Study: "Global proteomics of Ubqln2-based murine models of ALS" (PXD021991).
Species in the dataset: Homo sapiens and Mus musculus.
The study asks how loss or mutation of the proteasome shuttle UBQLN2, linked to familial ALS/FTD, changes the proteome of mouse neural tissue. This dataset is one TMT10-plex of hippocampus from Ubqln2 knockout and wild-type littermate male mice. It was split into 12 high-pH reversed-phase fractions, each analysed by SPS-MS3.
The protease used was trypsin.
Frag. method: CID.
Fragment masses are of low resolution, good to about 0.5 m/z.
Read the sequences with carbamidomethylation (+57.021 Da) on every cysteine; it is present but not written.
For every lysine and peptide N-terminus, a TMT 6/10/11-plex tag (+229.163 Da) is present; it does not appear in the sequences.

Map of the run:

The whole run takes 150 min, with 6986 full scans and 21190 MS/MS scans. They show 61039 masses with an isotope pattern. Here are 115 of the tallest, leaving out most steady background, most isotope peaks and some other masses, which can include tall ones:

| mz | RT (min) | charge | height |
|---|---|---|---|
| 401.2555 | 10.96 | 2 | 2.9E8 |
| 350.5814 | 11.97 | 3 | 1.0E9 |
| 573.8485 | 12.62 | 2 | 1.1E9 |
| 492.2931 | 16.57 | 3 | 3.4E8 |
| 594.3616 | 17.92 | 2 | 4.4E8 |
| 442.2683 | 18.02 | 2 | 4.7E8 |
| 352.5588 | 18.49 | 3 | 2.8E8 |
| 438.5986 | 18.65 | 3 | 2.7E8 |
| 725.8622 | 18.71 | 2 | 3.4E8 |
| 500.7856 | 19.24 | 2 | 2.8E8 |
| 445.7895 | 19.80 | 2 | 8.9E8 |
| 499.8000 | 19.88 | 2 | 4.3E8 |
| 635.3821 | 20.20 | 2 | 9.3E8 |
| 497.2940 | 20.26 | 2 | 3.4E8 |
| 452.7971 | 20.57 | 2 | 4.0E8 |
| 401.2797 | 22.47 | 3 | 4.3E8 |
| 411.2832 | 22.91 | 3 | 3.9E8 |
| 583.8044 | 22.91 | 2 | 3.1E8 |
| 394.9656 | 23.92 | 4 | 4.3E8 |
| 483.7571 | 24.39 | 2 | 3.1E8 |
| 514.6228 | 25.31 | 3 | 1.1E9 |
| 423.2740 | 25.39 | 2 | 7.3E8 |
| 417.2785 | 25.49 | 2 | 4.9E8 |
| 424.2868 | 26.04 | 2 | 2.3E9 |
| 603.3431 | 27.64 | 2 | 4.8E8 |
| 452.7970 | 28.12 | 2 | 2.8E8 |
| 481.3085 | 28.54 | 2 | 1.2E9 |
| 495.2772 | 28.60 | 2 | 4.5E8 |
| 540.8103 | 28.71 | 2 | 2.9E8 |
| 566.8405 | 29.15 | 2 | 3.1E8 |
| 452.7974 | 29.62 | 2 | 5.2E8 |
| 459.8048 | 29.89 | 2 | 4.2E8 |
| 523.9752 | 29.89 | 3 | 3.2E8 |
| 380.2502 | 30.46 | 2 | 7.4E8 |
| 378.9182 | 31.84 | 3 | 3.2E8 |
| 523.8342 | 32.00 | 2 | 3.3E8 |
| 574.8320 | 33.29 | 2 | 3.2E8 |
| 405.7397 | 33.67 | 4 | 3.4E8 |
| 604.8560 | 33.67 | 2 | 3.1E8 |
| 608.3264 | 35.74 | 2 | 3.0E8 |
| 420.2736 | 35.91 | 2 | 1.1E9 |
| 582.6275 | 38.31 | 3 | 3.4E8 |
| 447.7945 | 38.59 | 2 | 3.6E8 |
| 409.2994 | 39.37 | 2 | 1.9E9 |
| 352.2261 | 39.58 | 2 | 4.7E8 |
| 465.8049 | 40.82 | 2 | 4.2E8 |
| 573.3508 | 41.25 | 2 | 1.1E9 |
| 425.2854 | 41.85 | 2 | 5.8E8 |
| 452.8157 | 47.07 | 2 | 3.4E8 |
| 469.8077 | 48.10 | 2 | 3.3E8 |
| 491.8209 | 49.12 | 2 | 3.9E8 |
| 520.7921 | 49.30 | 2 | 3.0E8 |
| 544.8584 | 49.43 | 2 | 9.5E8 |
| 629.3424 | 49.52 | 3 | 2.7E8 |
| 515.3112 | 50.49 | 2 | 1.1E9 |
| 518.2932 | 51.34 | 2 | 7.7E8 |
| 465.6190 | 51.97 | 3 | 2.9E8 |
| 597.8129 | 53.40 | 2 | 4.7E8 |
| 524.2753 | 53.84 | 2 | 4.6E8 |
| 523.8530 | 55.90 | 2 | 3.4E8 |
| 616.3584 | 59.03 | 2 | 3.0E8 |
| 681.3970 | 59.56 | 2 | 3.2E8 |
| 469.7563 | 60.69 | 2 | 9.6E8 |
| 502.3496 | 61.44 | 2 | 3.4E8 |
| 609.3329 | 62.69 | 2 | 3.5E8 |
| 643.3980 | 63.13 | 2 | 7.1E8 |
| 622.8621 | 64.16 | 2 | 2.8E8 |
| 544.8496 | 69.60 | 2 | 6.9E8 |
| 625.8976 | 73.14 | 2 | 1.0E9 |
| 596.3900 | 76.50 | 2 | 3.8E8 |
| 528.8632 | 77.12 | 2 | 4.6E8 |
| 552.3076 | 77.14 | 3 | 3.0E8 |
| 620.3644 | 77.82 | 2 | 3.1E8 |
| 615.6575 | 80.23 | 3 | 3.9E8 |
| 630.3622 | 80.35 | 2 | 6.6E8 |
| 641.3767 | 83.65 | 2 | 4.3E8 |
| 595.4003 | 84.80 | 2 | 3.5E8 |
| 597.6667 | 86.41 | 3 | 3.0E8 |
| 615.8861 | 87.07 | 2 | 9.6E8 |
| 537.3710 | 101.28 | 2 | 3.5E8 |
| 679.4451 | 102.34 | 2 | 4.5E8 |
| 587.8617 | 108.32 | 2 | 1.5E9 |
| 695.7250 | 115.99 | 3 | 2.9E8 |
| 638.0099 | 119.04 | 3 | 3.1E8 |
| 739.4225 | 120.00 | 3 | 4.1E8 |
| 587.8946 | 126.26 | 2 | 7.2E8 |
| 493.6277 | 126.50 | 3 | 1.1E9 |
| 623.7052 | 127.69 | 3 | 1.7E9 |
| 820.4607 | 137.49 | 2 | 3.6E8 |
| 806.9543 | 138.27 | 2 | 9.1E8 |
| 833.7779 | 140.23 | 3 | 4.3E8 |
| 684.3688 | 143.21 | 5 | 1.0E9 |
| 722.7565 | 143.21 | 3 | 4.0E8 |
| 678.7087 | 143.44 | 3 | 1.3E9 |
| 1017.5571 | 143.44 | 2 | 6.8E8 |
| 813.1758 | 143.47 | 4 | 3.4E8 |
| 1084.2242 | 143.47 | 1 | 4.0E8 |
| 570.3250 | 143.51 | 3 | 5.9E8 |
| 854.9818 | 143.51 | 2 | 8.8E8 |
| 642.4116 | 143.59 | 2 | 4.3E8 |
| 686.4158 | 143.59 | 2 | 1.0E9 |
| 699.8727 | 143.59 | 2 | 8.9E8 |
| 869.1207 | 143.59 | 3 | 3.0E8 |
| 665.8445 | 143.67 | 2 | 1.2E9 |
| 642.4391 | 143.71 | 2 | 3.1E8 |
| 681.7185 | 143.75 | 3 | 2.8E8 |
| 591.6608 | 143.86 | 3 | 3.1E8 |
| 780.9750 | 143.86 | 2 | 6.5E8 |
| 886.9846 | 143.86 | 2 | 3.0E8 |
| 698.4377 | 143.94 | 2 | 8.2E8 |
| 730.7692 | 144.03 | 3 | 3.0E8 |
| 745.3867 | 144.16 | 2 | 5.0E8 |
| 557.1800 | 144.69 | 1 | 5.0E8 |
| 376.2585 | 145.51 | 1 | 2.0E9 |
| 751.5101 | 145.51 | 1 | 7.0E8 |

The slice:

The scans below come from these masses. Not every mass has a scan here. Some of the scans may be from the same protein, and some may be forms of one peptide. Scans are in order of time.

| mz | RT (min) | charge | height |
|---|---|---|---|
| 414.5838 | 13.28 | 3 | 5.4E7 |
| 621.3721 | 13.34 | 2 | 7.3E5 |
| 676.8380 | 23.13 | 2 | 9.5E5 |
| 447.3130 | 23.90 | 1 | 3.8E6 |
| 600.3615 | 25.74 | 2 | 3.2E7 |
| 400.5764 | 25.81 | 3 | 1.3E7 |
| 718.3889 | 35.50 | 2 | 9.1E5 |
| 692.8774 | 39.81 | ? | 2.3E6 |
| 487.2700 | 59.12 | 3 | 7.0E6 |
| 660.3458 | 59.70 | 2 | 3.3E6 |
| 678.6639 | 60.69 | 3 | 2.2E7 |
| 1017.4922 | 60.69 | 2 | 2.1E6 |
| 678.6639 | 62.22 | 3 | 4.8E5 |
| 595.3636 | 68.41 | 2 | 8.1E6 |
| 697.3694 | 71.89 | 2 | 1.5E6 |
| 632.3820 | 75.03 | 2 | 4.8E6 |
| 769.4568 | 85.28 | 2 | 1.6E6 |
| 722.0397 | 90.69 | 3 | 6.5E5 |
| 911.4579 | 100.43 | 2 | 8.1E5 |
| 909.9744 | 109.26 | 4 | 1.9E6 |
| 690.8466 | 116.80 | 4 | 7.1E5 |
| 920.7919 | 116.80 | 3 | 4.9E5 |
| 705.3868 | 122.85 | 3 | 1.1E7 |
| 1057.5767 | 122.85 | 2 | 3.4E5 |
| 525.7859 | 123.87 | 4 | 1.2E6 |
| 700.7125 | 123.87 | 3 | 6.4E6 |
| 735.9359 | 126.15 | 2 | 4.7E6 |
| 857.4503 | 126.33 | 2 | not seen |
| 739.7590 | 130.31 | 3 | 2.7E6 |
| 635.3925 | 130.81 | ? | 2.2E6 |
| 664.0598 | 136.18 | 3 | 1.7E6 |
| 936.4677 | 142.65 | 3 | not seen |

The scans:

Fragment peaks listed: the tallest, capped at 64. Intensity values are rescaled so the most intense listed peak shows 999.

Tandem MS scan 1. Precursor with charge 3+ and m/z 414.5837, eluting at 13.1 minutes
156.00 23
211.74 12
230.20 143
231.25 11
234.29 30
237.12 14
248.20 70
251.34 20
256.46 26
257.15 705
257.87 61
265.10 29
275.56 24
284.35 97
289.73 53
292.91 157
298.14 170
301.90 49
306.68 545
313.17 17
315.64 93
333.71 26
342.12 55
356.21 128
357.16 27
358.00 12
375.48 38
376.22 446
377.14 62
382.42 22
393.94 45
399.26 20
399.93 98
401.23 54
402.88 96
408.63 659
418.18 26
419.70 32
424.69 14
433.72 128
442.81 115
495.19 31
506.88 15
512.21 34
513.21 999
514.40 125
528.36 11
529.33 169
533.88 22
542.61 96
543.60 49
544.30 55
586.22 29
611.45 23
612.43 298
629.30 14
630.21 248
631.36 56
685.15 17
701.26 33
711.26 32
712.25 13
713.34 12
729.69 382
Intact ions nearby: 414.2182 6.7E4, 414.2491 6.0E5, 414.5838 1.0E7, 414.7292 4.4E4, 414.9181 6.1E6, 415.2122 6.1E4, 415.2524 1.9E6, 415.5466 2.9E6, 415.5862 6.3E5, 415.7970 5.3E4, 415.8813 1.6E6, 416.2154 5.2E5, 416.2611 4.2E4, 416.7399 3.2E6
Matched peaks:
ion	m/z
y1	376.22
y2	513.21
y2++	257.15
y3	612.43
b2	401.23
b3	529.33
b4	630.21
b4++	315.64
b6++	433.72
b3-NH3	512.21
b5-H2O++	356.21
b4-H2O++ or y3++	306.68
precursor-H2O+++	408.63
y1 13C	377.14
y2 13C	514.40
b4 13C	631.36
Proposed peptides:
- GNQTVHK [99%]
Source protein: Glutaminase kidney isoform, mitochondrial (Gls, D3Z7P3)

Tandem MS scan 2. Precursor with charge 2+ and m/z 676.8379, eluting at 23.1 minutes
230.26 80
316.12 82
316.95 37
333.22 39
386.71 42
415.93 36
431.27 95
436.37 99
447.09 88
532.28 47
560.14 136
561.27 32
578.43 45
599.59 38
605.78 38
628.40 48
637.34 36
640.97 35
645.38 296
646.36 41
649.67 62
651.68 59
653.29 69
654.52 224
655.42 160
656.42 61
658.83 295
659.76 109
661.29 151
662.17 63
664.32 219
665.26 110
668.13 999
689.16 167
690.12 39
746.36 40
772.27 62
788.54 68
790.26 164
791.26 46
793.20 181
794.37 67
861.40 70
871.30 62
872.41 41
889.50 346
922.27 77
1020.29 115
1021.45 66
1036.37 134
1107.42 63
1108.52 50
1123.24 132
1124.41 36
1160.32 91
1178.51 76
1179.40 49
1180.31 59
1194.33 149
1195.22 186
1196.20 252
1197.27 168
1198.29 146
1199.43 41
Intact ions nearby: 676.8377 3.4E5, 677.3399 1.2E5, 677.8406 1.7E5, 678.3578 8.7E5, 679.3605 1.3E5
Matched peaks:
ion	m/z
y3	333.22
y6	664.32
y7	793.20
y8	922.27
y9	1036.37
b2	431.27
b3	560.14
b4	689.16
b5	790.26
b6	889.50
b7	1020.29
b8	1107.42
b9	1178.51
y3-NH3	316.12
y4-NH3	447.09
b5-H2O	772.27
b6-H2O	871.30
b9-H2O	1160.32
a3	532.28
a4	661.29
a6	861.40
precursor-H2O++	668.13
b3 13C	561.27
y6 13C	665.26
b4 13C	690.12
b5 13C	791.26
y7 13C	794.37
b7 13C	1021.45
b8 13C	1108.52
b9 13C	1179.40
Proposed peptides:
- SNEETVMSAR [99%]
Source protein: Nuclear speckle splicing regulatory protein 1 (Nsrp1, Q5NCR9)

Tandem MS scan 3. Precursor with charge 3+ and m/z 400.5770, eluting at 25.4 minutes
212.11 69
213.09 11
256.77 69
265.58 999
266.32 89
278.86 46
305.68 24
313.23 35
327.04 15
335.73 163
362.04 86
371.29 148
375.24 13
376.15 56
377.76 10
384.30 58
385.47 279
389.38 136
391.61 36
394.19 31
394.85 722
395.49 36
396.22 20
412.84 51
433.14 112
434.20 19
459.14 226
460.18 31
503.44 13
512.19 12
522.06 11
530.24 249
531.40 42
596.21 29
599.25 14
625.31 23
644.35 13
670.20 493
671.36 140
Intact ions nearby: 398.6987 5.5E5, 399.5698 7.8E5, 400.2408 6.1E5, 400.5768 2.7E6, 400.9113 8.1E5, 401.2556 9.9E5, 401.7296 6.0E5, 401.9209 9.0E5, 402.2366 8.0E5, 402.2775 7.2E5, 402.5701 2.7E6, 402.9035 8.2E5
Matched peaks:
ion	m/z
y1	376.15
y2	433.14
y3	530.24
y3++	265.58
y5++	371.29
b3	459.14
b5	670.20
b5++	335.73
b6++	384.30
b7++	412.84
precursor-H2O+++	394.85
y2 13C	434.20
b3 13C	460.18
y3 13C	531.40
b5 13C	671.36
Proposed peptides:
- ASAPNPGK [99%]
Source protein: RasGAP-activating-like protein 1 (Rasal1, Q9Z268)

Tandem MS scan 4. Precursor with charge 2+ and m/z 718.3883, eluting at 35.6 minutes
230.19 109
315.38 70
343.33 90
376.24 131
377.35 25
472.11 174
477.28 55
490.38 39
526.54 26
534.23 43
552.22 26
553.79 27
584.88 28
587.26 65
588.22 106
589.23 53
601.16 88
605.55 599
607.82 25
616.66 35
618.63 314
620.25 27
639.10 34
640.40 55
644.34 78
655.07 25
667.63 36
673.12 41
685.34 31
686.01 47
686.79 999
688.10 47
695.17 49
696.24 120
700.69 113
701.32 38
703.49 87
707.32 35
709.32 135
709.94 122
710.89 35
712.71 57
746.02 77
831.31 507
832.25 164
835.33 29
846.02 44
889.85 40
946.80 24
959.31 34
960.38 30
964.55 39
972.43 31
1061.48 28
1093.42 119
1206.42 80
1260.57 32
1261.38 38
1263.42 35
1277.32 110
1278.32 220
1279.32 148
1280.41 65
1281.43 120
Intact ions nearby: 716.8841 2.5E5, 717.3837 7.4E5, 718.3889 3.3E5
Matched peaks:
ion	m/z
y1	376.24
y2	477.28
y3	605.55
y5	835.33
y6	964.55
y7	1093.42
b1	343.33
b2	472.11
b3	601.16
b5	831.31
b6	959.31
y3-H2O	587.26
y3-NH3	588.22
precursor-H2O++	709.32
y1 13C	377.35
y3-NH3 13C	589.23
b5 13C	832.25
Proposed peptides:
- LEEDDQTK [98%]
Source protein: YEATS domain-containing protein 4 (Yeats4, Q9CR11)

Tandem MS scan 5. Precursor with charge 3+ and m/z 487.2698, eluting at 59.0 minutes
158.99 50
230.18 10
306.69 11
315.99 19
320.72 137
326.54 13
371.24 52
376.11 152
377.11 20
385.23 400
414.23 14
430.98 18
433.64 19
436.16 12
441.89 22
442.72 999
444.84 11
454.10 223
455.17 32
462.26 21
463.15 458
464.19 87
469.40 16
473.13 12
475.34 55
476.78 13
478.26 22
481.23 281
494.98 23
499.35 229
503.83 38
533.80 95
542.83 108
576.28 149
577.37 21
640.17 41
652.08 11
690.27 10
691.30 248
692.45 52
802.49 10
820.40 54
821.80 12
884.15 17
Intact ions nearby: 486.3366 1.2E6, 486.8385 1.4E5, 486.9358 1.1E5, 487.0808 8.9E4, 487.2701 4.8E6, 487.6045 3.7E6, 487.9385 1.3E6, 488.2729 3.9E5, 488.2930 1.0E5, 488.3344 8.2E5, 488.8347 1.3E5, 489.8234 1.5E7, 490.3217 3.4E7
Matched peaks:
ion	m/z
y1	376.11
y2	463.15
y3	576.28
y4	691.30
y5	820.40
y6++	503.83
b2	454.10
b3	640.17
b3++	320.72
b4++	385.23
b5++	442.72
b6++	499.35
b7++	542.83
b7-H2O++	533.80
precursor-H2O+++	481.23
W immonium	158.99
y1 13C	377.11
b2 13C	455.17
y2 13C	464.19
y3 13C	577.37
y4 13C	692.45
Proposed peptides:
- SHWEDLSK [99%]
Source protein: Microtubule-actin cross-linking factor 1, isoforms 1/2/3/4 (Macf1, Q9QXZ0)

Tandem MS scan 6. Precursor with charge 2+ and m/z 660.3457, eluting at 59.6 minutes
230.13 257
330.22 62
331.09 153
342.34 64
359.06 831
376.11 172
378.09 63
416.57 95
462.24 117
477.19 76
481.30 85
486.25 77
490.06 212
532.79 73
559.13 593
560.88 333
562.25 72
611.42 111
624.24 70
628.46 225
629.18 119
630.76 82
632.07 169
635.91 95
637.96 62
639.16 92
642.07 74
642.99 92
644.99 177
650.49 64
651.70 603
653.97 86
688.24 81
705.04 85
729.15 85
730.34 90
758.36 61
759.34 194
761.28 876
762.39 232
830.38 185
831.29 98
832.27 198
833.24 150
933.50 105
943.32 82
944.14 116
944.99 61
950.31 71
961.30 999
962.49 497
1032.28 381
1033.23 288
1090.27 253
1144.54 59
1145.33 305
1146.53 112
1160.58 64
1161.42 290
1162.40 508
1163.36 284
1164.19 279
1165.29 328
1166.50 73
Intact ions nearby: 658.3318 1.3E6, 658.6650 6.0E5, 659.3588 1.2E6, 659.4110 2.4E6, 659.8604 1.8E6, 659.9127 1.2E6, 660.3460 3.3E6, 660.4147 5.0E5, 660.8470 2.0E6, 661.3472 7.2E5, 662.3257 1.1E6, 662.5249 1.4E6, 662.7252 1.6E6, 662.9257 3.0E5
Matched peaks:
ion	m/z
y5	559.13
y6	688.24
y7	759.34
y8	830.38
y9	961.30
y9++	481.30
b2	490.06
b4	632.07
b5	761.28
b6	832.27
b8	1032.28
b9	1145.33
a1	331.09
a2	462.24
y3 or b1	359.06
b7-H2O or y9-H2O	943.32
b5 13C	762.39
y8 13C	831.29
y9 13C	962.49
b8 13C	1033.23
b9 13C	1146.53
Proposed peptides:
- EMAAEAEALR [99%]
Source protein: Bis(5'-adenosyl)-triphosphatase (Fhit, O89106)

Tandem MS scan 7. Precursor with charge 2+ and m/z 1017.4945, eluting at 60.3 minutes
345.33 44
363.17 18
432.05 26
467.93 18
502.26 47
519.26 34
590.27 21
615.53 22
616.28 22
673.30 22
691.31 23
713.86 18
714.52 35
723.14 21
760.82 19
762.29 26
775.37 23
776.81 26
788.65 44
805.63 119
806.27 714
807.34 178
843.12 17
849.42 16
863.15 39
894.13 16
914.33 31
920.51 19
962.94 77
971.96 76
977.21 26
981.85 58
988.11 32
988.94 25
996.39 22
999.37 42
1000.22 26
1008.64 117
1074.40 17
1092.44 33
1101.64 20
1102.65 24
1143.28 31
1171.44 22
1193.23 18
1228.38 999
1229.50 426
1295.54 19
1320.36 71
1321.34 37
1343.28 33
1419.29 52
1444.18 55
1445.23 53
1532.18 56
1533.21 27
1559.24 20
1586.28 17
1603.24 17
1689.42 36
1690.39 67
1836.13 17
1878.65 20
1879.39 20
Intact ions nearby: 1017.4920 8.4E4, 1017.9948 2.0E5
Matched peaks:
ion	m/z
y4	502.26
y8	914.33
y10	1171.44
y11	1228.38
b2	432.05
b3	519.26
b4	590.27
b5	691.31
b6	806.27
b7	863.15
b11	1320.36
b12	1419.29
b5-H2O	673.30
a9	1092.44
precursor-H2O++	1008.64
b6 13C	807.34
y11 13C	1229.50
b11 13C	1321.34
Proposed peptides:
- DSSATDGPCAEVLAQQR [99%]
Source protein: RasGAP-activating-like protein 1 (Rasal1, Q9Z268)

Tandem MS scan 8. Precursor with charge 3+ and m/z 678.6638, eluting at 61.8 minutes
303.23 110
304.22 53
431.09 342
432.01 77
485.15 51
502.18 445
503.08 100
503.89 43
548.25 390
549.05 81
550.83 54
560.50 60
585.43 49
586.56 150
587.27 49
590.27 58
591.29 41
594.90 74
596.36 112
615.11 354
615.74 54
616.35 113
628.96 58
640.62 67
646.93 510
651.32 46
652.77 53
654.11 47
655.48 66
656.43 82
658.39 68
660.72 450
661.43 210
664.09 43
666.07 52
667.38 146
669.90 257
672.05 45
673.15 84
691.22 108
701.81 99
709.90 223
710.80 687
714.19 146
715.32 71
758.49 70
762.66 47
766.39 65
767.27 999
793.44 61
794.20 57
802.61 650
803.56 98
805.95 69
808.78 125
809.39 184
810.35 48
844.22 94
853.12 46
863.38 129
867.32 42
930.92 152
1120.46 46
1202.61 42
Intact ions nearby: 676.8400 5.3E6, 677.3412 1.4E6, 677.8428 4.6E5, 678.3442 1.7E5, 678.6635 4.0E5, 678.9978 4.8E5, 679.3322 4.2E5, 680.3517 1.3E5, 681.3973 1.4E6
Same neutral mass as scan 7, in a different charge state, but 2 min later. Shared peaks include that scan's b4, b5, b7 and y4.
Matched peaks:
ion	m/z
y2	303.23
y3	431.09
y4	502.18
y5	615.11
y6	714.19
y10++	586.56
b4	590.27
b5	691.22
b7	863.38
b9	1120.46
b10++	596.36
b11++	660.72
b12++	710.80
b13++	767.27
b14++	802.61
b16++	930.92
y4-NH3	485.15
b10-H2O++	587.27
y4 13C	503.08
y6 13C	715.32
Proposed peptides:
- DSSATDGPCAEVLAQQR [99%]
Source protein: RasGAP-activating-like protein 1 (Rasal1, Q9Z268)

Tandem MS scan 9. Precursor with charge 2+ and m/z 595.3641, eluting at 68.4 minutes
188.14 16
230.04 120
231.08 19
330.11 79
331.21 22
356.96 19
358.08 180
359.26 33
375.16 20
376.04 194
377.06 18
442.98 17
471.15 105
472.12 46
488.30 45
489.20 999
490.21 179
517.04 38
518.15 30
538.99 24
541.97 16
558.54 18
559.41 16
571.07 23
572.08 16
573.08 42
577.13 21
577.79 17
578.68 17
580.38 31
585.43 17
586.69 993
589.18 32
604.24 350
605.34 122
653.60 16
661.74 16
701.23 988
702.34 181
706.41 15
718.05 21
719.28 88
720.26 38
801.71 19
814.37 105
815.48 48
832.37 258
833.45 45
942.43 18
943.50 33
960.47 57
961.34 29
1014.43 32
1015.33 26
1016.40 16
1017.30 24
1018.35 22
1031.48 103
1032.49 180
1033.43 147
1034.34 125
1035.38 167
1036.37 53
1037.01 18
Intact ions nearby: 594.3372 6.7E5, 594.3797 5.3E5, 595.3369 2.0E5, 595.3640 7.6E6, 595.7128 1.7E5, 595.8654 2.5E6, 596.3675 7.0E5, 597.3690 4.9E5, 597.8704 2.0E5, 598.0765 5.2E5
Matched peaks: none made
Proposed peptides: no confident match

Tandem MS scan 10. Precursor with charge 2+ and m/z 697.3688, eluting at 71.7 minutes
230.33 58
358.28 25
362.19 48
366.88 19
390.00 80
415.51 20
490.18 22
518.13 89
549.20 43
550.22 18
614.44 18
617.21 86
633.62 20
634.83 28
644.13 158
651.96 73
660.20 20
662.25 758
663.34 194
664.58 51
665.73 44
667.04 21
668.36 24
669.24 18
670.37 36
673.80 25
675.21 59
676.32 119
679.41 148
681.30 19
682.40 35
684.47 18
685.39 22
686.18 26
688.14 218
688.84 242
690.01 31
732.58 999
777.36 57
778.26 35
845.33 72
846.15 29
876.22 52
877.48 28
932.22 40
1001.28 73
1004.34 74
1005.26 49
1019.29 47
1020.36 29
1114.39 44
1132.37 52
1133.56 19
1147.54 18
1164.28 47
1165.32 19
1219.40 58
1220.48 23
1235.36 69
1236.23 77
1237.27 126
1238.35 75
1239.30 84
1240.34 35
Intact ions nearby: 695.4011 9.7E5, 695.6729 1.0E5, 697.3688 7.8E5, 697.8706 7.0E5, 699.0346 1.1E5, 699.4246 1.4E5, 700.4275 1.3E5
Matched peaks:
ion	m/z
y5	549.20
y6	662.25
y7	777.36
y8	876.22
y9	1004.34
b1	390.00
b2	518.13
b3	617.21
b4	732.58
b5	845.33
b6	932.22
b7	1019.29
b8	1132.37
b9	1219.40
y6-H2O	644.13
b7-H2O	1001.28
b8-H2O	1114.39
a1	362.19
a2	490.18
precursor-H2O++	688.14
y5 13C	550.22
y6 13C	663.34
y7 13C	778.26
b5 13C	846.15
y9 13C	1005.26
b7 13C	1020.36
b8 13C	1133.56
b9 13C	1220.48
Proposed peptides:
- CQVDLSSLSR [99%]
Source protein: Multiple C2 and transmembrane domain-containing protein 1 (Mctp1, E9PV86)

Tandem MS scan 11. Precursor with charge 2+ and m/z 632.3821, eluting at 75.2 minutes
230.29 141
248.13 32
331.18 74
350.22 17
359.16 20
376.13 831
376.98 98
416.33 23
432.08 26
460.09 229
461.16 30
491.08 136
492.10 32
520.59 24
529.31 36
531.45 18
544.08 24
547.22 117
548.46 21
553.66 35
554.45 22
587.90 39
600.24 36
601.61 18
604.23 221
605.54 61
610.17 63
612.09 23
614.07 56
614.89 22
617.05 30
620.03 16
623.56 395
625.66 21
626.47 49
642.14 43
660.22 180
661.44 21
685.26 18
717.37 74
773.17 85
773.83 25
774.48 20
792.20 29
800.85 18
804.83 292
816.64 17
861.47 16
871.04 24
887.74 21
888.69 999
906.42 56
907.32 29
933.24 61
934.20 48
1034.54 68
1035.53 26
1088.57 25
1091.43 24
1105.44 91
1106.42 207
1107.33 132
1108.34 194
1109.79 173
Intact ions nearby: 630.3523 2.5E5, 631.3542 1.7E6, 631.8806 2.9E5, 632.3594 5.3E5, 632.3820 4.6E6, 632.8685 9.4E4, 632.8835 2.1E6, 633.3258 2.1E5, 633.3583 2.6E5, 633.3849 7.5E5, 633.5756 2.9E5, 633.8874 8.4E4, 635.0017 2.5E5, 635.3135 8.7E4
Matched peaks:
ion	m/z
y1	376.13
y2	491.08
y3	604.23
y4	717.37
b1	331.18
b2	460.09
b3	547.22
b4	660.22
b5	773.17
b6	888.69
b3-H2O	529.31
b4-H2O	642.14
a2	432.08
precursor-H2O++	623.56
y1 13C	376.98
b2 13C	461.16
y2 13C	492.10
Proposed peptides:
- TESILDK [99%]
Source protein: Ataxin-2-like protein (Atxn2l, Q7TQH0)

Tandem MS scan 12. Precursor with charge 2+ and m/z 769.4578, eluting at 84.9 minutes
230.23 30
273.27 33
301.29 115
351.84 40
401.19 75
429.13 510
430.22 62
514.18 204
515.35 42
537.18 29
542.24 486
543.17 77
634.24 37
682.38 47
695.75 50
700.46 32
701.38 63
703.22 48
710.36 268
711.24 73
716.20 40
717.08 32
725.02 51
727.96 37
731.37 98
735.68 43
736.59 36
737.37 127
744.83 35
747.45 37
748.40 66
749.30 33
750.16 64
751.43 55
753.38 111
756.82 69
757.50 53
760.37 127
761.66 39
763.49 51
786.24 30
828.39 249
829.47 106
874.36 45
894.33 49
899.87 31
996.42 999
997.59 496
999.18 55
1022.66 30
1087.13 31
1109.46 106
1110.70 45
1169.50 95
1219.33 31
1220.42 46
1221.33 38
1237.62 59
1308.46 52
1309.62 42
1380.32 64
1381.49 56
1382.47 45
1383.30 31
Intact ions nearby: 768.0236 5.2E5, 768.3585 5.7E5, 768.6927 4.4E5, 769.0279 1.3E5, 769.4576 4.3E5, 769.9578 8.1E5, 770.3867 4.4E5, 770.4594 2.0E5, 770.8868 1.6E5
Matched peaks:
ion	m/z
y5	537.18
y6	634.24
y7	731.37
y8	828.39
y10	996.42
y11	1109.46
y12	1237.62
b1	301.29
b2	429.13
b3	542.24
b5	710.36
b10	1169.50
a1	273.27
a2	401.19
a3	514.18
a5	682.38
precursor-H2O++	760.37
b2 13C	430.22
b3 13C	543.17
b5 13C	711.24
y8 13C	829.47
y10 13C	997.59
Proposed peptides:
- AQLPAPPPPAPPR [99%]
Source protein: Protein FAM171A2 (Fam171a2, A2A699)

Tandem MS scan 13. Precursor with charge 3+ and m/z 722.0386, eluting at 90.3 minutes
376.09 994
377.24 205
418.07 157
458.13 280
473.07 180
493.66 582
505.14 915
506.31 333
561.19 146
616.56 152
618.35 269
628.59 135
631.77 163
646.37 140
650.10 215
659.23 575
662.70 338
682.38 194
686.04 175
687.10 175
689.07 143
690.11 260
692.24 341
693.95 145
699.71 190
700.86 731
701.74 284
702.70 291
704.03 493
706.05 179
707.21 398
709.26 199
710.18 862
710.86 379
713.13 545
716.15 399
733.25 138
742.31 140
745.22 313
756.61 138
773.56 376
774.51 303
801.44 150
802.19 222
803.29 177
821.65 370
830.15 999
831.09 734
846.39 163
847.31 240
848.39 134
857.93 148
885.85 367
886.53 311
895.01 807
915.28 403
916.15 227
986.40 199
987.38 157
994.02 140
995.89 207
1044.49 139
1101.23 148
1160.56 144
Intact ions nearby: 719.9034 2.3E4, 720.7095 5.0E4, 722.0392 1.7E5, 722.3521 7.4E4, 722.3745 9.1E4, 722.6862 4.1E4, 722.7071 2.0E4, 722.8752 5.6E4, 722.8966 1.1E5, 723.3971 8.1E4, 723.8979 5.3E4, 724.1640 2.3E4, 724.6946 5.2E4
Matched peaks:
ion	m/z
y1	376.09
y2	505.14
y3	618.35
y4	733.25
y5	847.31
y11++	710.18
b2	418.07
b5	745.22
b6	802.19
b7	915.28
b8	986.40
b8++	493.66
b9	1101.23
b11++	659.23
b13++	773.56
b14++	830.15
b15++	895.01
b12-H2O++	707.21
b15-H2O++	885.85
y1 13C	377.24
y2 13C	506.31
y5 13C	848.39
b7 13C	916.15
b8 13C	987.38
Proposed peptides:
- TSPTEGLADN[+0.9840]TNDLEK [60%]
- TSPTEGLADNTN[+0.9840]DLEK [35%]
Too few site-determining ions to place the modification firmly.
Source protein: Calcium-transporting ATPase (Atp2b3, A2ALL9)

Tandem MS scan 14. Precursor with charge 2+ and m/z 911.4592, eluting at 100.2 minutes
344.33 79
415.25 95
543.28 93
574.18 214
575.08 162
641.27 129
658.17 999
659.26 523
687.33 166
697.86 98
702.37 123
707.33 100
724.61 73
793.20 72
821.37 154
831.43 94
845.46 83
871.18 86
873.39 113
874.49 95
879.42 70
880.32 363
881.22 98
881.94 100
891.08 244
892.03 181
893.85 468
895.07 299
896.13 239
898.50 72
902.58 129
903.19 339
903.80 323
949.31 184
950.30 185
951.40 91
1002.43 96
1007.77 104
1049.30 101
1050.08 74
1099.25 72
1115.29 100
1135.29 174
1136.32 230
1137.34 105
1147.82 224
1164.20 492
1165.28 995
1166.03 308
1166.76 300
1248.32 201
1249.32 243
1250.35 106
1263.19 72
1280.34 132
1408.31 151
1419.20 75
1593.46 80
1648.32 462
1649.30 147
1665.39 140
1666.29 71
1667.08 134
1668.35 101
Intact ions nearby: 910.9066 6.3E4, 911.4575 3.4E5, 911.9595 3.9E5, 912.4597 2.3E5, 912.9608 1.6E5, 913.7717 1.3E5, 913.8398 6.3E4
Matched peaks:
ion	m/z
y5	574.18
y6	687.33
y7	873.39
y9	1164.20
b2	415.25
b3	543.28
b4	658.17
b5	821.37
b6	949.31
b7	1135.29
b8	1248.32
b4-NH3	641.27
a5	793.20
precursor-H2O++	902.58
precursor-NH3++	903.19
b4 13C	659.26
Proposed peptides:
- NAQDYQWIGLNDR [99%]
Source protein: Aggrecan core protein (Acan, Q61282)

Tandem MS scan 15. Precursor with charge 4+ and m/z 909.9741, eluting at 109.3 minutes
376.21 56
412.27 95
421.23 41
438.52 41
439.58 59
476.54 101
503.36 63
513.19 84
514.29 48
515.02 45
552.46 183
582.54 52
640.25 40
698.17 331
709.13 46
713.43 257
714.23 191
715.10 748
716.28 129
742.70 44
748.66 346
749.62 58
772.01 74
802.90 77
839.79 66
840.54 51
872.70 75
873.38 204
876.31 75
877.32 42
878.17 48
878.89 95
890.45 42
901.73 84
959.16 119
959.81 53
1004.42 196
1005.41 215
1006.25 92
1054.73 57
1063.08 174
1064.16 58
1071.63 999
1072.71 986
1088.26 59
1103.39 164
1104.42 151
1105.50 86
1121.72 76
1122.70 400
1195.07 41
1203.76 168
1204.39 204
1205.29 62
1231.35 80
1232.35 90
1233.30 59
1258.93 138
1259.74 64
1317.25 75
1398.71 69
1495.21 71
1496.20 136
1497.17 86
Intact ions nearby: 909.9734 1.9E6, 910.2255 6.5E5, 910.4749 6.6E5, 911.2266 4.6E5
Matched peaks:
ion	m/z
y1	376.21
y2	513.19
y5++	421.23
y10++	772.01
y14++	959.16
y16++	1071.63
y16+++	715.10
y18++	1203.76
y18+++	802.90
y20++	1317.25
b5	876.31
b6	1004.42
b7	1103.39
b7++	552.46
b9++	698.17
b21++	1398.71
y4 or b4	713.43
y17+++ or b10++	748.66
b5 13C	877.32
Proposed peptides:
- ILQEYQVQYTPQGDSDDGKGN[+0.9840]QTVHK [90%]
Source protein: Glutaminase kidney isoform, mitochondrial (Gls, D3Z7P3)

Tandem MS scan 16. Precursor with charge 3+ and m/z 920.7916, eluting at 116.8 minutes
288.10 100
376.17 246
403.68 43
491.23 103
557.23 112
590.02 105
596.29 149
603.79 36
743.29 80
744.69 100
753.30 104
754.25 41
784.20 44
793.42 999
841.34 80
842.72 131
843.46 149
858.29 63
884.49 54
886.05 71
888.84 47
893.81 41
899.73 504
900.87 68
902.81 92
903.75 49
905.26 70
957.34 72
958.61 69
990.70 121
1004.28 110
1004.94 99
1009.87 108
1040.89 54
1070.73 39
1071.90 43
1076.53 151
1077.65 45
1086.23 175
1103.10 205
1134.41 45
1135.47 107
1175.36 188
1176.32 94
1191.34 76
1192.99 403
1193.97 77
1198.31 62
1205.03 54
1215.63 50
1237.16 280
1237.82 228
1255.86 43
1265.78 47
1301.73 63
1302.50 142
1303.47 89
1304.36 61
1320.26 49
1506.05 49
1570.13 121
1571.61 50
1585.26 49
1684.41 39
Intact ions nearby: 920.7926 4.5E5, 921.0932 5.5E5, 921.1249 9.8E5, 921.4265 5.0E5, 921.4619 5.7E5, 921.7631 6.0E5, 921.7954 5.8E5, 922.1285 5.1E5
Matched peaks:
ion	m/z
y1	376.17
y2	491.23
y3	590.02
y4	753.30
y6	1076.53
y7	1175.36
y12++	886.05
y18++	1215.63
b5++	403.68
b7	990.70
b9++	603.79
b12++	793.42
b15++	1004.28
b16++	1086.23
b17++	1135.47
b18++	1192.99
b13++ or y11++	842.72
y4 13C	754.25
y7 13C	1176.32
Proposed peptides:
- TYGVRPSSETYDVYCYVDK [99%]
Source protein: Aggrecan core protein (Acan, Q61282)

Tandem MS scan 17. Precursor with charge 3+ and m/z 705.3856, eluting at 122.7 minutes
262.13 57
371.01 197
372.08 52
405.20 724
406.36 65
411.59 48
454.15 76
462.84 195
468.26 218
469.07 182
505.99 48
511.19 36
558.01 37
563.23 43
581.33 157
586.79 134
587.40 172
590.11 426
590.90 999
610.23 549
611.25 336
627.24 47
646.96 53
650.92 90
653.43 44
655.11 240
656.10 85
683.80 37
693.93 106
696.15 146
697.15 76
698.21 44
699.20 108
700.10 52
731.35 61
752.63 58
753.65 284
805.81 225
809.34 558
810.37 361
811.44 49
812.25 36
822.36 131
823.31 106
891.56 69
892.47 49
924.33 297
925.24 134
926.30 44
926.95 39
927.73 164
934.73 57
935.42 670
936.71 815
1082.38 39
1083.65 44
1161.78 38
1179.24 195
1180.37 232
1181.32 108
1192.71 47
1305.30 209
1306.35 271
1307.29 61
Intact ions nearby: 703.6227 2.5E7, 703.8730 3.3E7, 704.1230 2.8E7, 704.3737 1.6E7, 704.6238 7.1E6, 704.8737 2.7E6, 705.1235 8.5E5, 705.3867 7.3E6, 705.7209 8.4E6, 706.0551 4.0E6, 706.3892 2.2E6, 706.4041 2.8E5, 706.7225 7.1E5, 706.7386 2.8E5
Matched peaks:
ion	m/z
y2	262.13
y6	558.01
y7	655.11
y9	809.34
y9++	405.20
y10	924.33
y10++	462.84
y12	1082.38
y13	1179.24
y13++	590.11
y14++	646.96
y16++	752.63
b3	511.19
b4	610.23
b6	822.36
b7	935.42
b11++	653.43
b17++	891.56
b18++	926.95
y13-H2O++	581.33
b10-H2O++	586.79
precursor-H2O+++	699.20
y7 13C	656.10
y9 13C	810.37
y10 13C	925.24
Proposed peptides:
- APLVPDIPSADPGPGPAASR [99%]
Source protein: N-terminal EF-hand calcium-binding protein 2 (Necab2, Q91ZP9)

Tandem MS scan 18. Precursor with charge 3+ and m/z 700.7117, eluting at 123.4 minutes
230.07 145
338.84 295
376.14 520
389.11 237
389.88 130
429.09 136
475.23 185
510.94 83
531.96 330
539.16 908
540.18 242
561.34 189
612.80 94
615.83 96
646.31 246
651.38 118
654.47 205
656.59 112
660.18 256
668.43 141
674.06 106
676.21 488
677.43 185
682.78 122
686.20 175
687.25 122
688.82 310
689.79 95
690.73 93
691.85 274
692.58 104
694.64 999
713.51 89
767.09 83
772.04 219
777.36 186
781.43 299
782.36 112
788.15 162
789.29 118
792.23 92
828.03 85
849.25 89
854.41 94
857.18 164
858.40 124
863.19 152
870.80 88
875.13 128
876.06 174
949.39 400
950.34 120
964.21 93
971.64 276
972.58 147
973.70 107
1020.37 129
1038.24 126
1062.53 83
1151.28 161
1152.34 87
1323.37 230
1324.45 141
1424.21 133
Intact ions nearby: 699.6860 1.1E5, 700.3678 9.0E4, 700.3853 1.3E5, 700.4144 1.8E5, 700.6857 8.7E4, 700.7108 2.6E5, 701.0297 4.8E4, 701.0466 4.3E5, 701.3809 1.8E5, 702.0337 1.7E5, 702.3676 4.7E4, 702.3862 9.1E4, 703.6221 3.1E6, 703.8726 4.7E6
Matched peaks:
ion	m/z
y1	376.14
y2	539.16
y3	676.21
y3++	338.84
y4	777.36
y4++	389.11
y6	949.39
y7	1062.53
y7++	531.96
y9++	656.59
y13++	870.80
b3	561.34
b4	660.18
b5	788.15
b7	1038.24
b10	1323.37
b12++	781.43
b13++	863.19
b7-H2O	1020.37
precursor-H2O+++	694.64
y2 13C	540.18
y6 13C	950.34
b10 13C	1324.45
Proposed peptides:
- MTVVQSYLGDTHYK [99%]
Source protein: Calcium-transporting ATPase (Atp2b3, A2ALL9)

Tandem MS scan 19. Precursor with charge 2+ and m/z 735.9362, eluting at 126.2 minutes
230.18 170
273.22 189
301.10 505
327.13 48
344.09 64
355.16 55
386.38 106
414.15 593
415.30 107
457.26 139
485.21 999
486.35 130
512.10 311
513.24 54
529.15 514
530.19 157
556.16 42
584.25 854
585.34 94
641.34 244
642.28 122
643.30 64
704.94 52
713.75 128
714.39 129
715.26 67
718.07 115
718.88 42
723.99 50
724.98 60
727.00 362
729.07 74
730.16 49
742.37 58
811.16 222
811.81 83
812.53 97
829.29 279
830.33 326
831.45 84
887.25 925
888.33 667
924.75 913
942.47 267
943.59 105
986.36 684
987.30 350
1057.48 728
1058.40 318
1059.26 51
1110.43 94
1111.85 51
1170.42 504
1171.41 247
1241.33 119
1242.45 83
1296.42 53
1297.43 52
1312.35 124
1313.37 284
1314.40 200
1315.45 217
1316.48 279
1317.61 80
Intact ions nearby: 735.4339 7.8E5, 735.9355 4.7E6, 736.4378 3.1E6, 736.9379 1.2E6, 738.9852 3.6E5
Matched peaks:
ion	m/z
y4	529.15
y5	642.28
y7	830.33
y8	887.25
y9	986.36
y10	1057.48
y11	1170.42
b1	301.10
b2	414.15
b3	485.21
b4	584.25
b5	641.34
b6	742.37
b7	829.29
b8	942.47
b10	1110.43
y2-NH3	344.09
y4-NH3	512.10
a1	273.22
a3	457.26
a4	556.16
a6	714.39
precursor-H2O++	727.00
b2 13C	415.30
b3 13C	486.35
y4-NH3 13C	513.24
y4 13C	530.19
b4 13C	585.34
y5 13C	643.30
y7 13C	831.45
y8 13C	888.33
b8 13C	943.59
y9 13C	987.30
y10 13C	1058.40
y11 13C	1171.41
Proposed peptides:
- ALAVGTSIPAWR [99%]
Source protein: Protein FAM171A2 (Fam171a2, A2A699)

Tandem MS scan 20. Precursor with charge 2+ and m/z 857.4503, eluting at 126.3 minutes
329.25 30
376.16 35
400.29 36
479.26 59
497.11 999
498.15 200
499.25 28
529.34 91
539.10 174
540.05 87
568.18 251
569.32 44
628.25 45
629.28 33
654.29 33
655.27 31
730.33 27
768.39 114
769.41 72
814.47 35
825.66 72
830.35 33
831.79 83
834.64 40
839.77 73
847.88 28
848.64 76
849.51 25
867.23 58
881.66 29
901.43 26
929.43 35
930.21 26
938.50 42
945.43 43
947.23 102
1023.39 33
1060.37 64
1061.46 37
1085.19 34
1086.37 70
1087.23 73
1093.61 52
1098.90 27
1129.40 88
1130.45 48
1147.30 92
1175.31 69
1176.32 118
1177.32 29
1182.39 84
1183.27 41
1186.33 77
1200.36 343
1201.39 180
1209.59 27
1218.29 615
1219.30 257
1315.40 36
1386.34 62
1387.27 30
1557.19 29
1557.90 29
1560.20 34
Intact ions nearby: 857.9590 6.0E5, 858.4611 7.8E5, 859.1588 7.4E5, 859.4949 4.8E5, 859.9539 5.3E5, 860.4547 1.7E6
Matched peaks:
ion	m/z
y1	376.16
y2	539.10
y3	654.29
y6	1086.37
b1	329.25
b2	400.29
b3	529.34
b4	628.25
b5	814.47
b6	945.43
b7	1060.37
b8	1175.31
a8	1147.30
b7 13C	1061.46
Proposed peptides:
- VAEVWMDDYK [90%]
Source protein: Polypeptide N-acetylgalactosaminyltransferase 17 (Galnt17, Q7TT15)

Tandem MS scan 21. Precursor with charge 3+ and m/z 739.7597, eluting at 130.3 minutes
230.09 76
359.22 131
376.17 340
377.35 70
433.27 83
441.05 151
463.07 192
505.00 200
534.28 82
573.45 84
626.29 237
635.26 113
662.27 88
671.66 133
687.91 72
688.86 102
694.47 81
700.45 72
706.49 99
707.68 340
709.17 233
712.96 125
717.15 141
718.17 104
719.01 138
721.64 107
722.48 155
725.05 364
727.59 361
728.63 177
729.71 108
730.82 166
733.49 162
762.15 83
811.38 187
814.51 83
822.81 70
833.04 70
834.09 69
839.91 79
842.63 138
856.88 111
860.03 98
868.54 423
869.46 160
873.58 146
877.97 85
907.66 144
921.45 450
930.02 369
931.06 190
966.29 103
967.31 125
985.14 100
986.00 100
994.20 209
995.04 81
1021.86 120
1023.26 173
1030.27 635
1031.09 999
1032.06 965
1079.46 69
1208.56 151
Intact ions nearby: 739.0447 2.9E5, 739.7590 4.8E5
Matched peaks:
ion	m/z
y1	376.17
y2	733.49
y3++	441.05
y6++	626.29
y9++	822.81
y10++	873.58
y11++	930.02
b3	573.45
b6	966.29
b7	1079.46
b8	1208.56
b11++	921.45
b1 or y1-NH3	359.22
y1 13C	377.35
Proposed peptides:
- ELTTYEIEEFKK [99%]
Source protein: Opioid growth factor receptor-like protein 1 (Ogfrl1, Q8VE52)

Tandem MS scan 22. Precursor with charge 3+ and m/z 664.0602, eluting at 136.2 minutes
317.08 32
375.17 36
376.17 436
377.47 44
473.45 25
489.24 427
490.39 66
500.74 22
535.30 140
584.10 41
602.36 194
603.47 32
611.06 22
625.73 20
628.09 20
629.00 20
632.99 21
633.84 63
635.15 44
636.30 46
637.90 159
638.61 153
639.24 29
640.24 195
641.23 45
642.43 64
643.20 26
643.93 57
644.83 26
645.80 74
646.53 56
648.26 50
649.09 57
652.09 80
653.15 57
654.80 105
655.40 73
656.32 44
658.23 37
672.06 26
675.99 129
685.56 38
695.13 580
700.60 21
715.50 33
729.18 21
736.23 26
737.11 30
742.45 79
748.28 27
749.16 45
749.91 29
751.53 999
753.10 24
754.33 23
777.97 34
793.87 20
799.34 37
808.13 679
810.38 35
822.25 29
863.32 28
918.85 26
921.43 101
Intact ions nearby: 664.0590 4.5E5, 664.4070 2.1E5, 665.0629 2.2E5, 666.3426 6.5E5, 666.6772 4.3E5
Matched peaks:
ion	m/z
y1	376.17
y2	489.24
y3	602.36
y4	715.50
y7++	535.30
y10++	675.99
b1	317.08
b4	640.24
b7	921.43
b10++	638.61
b11++	695.13
b12++	751.53
b13++	808.13
y2 13C	490.39
y3 13C	603.47
b4 13C	641.23
Proposed peptides:
- SPPEPPSPQEILIK [99%]
Source protein: Protein FAM171A2 (Fam171a2, A2A699)

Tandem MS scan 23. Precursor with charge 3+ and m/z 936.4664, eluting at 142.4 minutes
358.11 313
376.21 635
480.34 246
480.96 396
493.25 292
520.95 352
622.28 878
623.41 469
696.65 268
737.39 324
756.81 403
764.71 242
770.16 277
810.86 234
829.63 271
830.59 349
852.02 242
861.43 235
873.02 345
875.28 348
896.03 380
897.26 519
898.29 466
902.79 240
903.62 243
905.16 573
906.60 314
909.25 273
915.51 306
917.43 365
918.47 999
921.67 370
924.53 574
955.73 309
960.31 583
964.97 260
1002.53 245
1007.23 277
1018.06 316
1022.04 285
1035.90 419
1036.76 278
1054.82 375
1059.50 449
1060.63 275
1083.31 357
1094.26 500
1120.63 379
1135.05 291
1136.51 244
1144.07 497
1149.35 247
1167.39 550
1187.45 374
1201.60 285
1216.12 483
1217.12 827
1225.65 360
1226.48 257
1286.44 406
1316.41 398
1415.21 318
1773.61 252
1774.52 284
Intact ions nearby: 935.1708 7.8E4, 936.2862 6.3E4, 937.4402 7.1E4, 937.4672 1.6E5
Matched peaks:
ion	m/z
y1	376.21
y3	622.28
y4	737.39
y5	897.26
y7	1149.35
y9++	696.65
y11++	810.86
y12++	875.28
y13++	924.53
y15++	1002.53
y17++	1144.07
y18++	1225.65
b1	358.11
b5	861.43
b6	960.31
b7	1059.50
b8	1187.45
b9	1286.44
b12++	829.63
b13	1773.61
b14++	955.73
b15++	1035.90
b17++	1167.39
y14-H2O++	964.97
y17-H2O++	1135.05
a2	493.25
y3 13C	623.41
b7 13C	1060.63
b13 13C	1774.52
Proposed peptides:
- QYPWGVVQVENEN[+0.9840]HCDFVK [70%]
- QYPWGVVQVEN[+0.9840]ENHCDFVK [20%]
Too few site-determining ions to place the modification firmly.
Source protein: Septin-8 (Septin8, Q8CHH9) (or a close relative)

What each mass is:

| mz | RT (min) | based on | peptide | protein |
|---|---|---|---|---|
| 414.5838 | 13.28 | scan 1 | GNQTVHK | Gls |
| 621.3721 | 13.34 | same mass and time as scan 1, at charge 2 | GNQTVHK | Gls |
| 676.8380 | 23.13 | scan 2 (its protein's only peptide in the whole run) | SNEETVMSAR | Nsrp1 (rests on one peptide) |
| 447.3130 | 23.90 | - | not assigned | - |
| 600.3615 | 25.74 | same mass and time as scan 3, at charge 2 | ASAPNPGK | Rasal1 |
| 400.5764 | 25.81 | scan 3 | ASAPNPGK | Rasal1 |
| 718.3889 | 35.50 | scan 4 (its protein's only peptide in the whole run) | LEEDDQTK | Yeats4 (rests on one peptide) |
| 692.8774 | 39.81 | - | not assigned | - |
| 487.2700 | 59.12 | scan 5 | SHWEDLSK | Macf1 |
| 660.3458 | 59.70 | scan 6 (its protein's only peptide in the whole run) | EMAAEAEALR | Fhit (rests on one peptide) |
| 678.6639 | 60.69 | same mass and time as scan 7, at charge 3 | DSSATDGPCAEVLAQQR | Rasal1 |
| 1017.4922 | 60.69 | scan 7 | DSSATDGPCAEVLAQQR | Rasal1 |
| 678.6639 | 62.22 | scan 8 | DSSATDGPCAEVLAQQR | Rasal1 |
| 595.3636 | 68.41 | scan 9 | not assigned | - |
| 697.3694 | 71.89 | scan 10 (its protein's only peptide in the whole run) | CQVDLSSLSR | Mctp1 (rests on one peptide) |
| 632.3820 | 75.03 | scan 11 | TESILDK | Atxn2l |
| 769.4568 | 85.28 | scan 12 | AQLPAPPPPAPPR | Fam171a2 |
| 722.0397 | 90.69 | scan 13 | TSPTEGLADN[+0.9840]TNDLEK (site uncertain) | Atp2b3 |
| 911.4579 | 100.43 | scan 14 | NAQDYQWIGLNDR | Acan |
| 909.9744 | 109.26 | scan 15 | ILQEYQVQYTPQGDSDDGKGN[+0.9840]QTVHK | Gls |
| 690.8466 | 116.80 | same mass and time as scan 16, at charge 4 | TYGVRPSSETYDVYCYVDK | Acan |
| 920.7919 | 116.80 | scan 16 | TYGVRPSSETYDVYCYVDK | Acan |
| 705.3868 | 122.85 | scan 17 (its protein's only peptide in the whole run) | APLVPDIPSADPGPGPAASR | Necab2 (rests on one peptide) |
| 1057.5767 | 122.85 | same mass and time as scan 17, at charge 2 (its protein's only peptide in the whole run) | APLVPDIPSADPGPGPAASR | Necab2 (rests on one peptide) |
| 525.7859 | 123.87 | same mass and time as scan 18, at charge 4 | MTVVQSYLGDTHYK | Atp2b3 |
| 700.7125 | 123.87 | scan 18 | MTVVQSYLGDTHYK | Atp2b3 |
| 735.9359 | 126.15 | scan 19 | ALAVGTSIPAWR | Fam171a2 |
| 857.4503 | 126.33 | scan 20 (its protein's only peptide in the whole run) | VAEVWMDDYK | Galnt17 (rests on one peptide) |
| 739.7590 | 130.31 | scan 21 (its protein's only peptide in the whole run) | ELTTYEIEEFKK | Ogfrl1 (rests on one peptide) |
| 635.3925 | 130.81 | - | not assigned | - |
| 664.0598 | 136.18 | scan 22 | SPPEPPSPQEILIK | Fam171a2 |
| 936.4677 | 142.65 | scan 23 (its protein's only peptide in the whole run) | QYPWGVVQVENEN[+0.9840]HCDFVK (site uncertain) | Septin8 (or a close relative) (rests on one peptide) |

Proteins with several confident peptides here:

- Scans 1 and 15: 2 peptides of Glutaminase kidney isoform, mitochondrial (Gls, D3Z7P3). These scans cover residues 643-668 of its 674 residues.
- Scans 3, 7 and 8: 2 peptides of RasGAP-activating-like protein 1 (Rasal1, Q9Z268). These scans cover residues 670-677 and 759-775 of its 799 residues.
- Scans 12, 19 and 22: 3 peptides of Protein FAM171A2 (Fam171a2, A2A699). These scans cover residues 31-44, 243-254 and 707-719 of its 822 residues.
- Scans 13 and 18: 2 peptides of Calcium-transporting ATPase (Atp2b3, A2ALL9). These scans cover residues 65-80 and 483-496 of its 1173 residues.
- Scans 14 and 16: 2 peptides of Aggrecan core protein (Acan, Q61282). These scans cover residues 566-584 and 1972-1984 of its 2132 residues.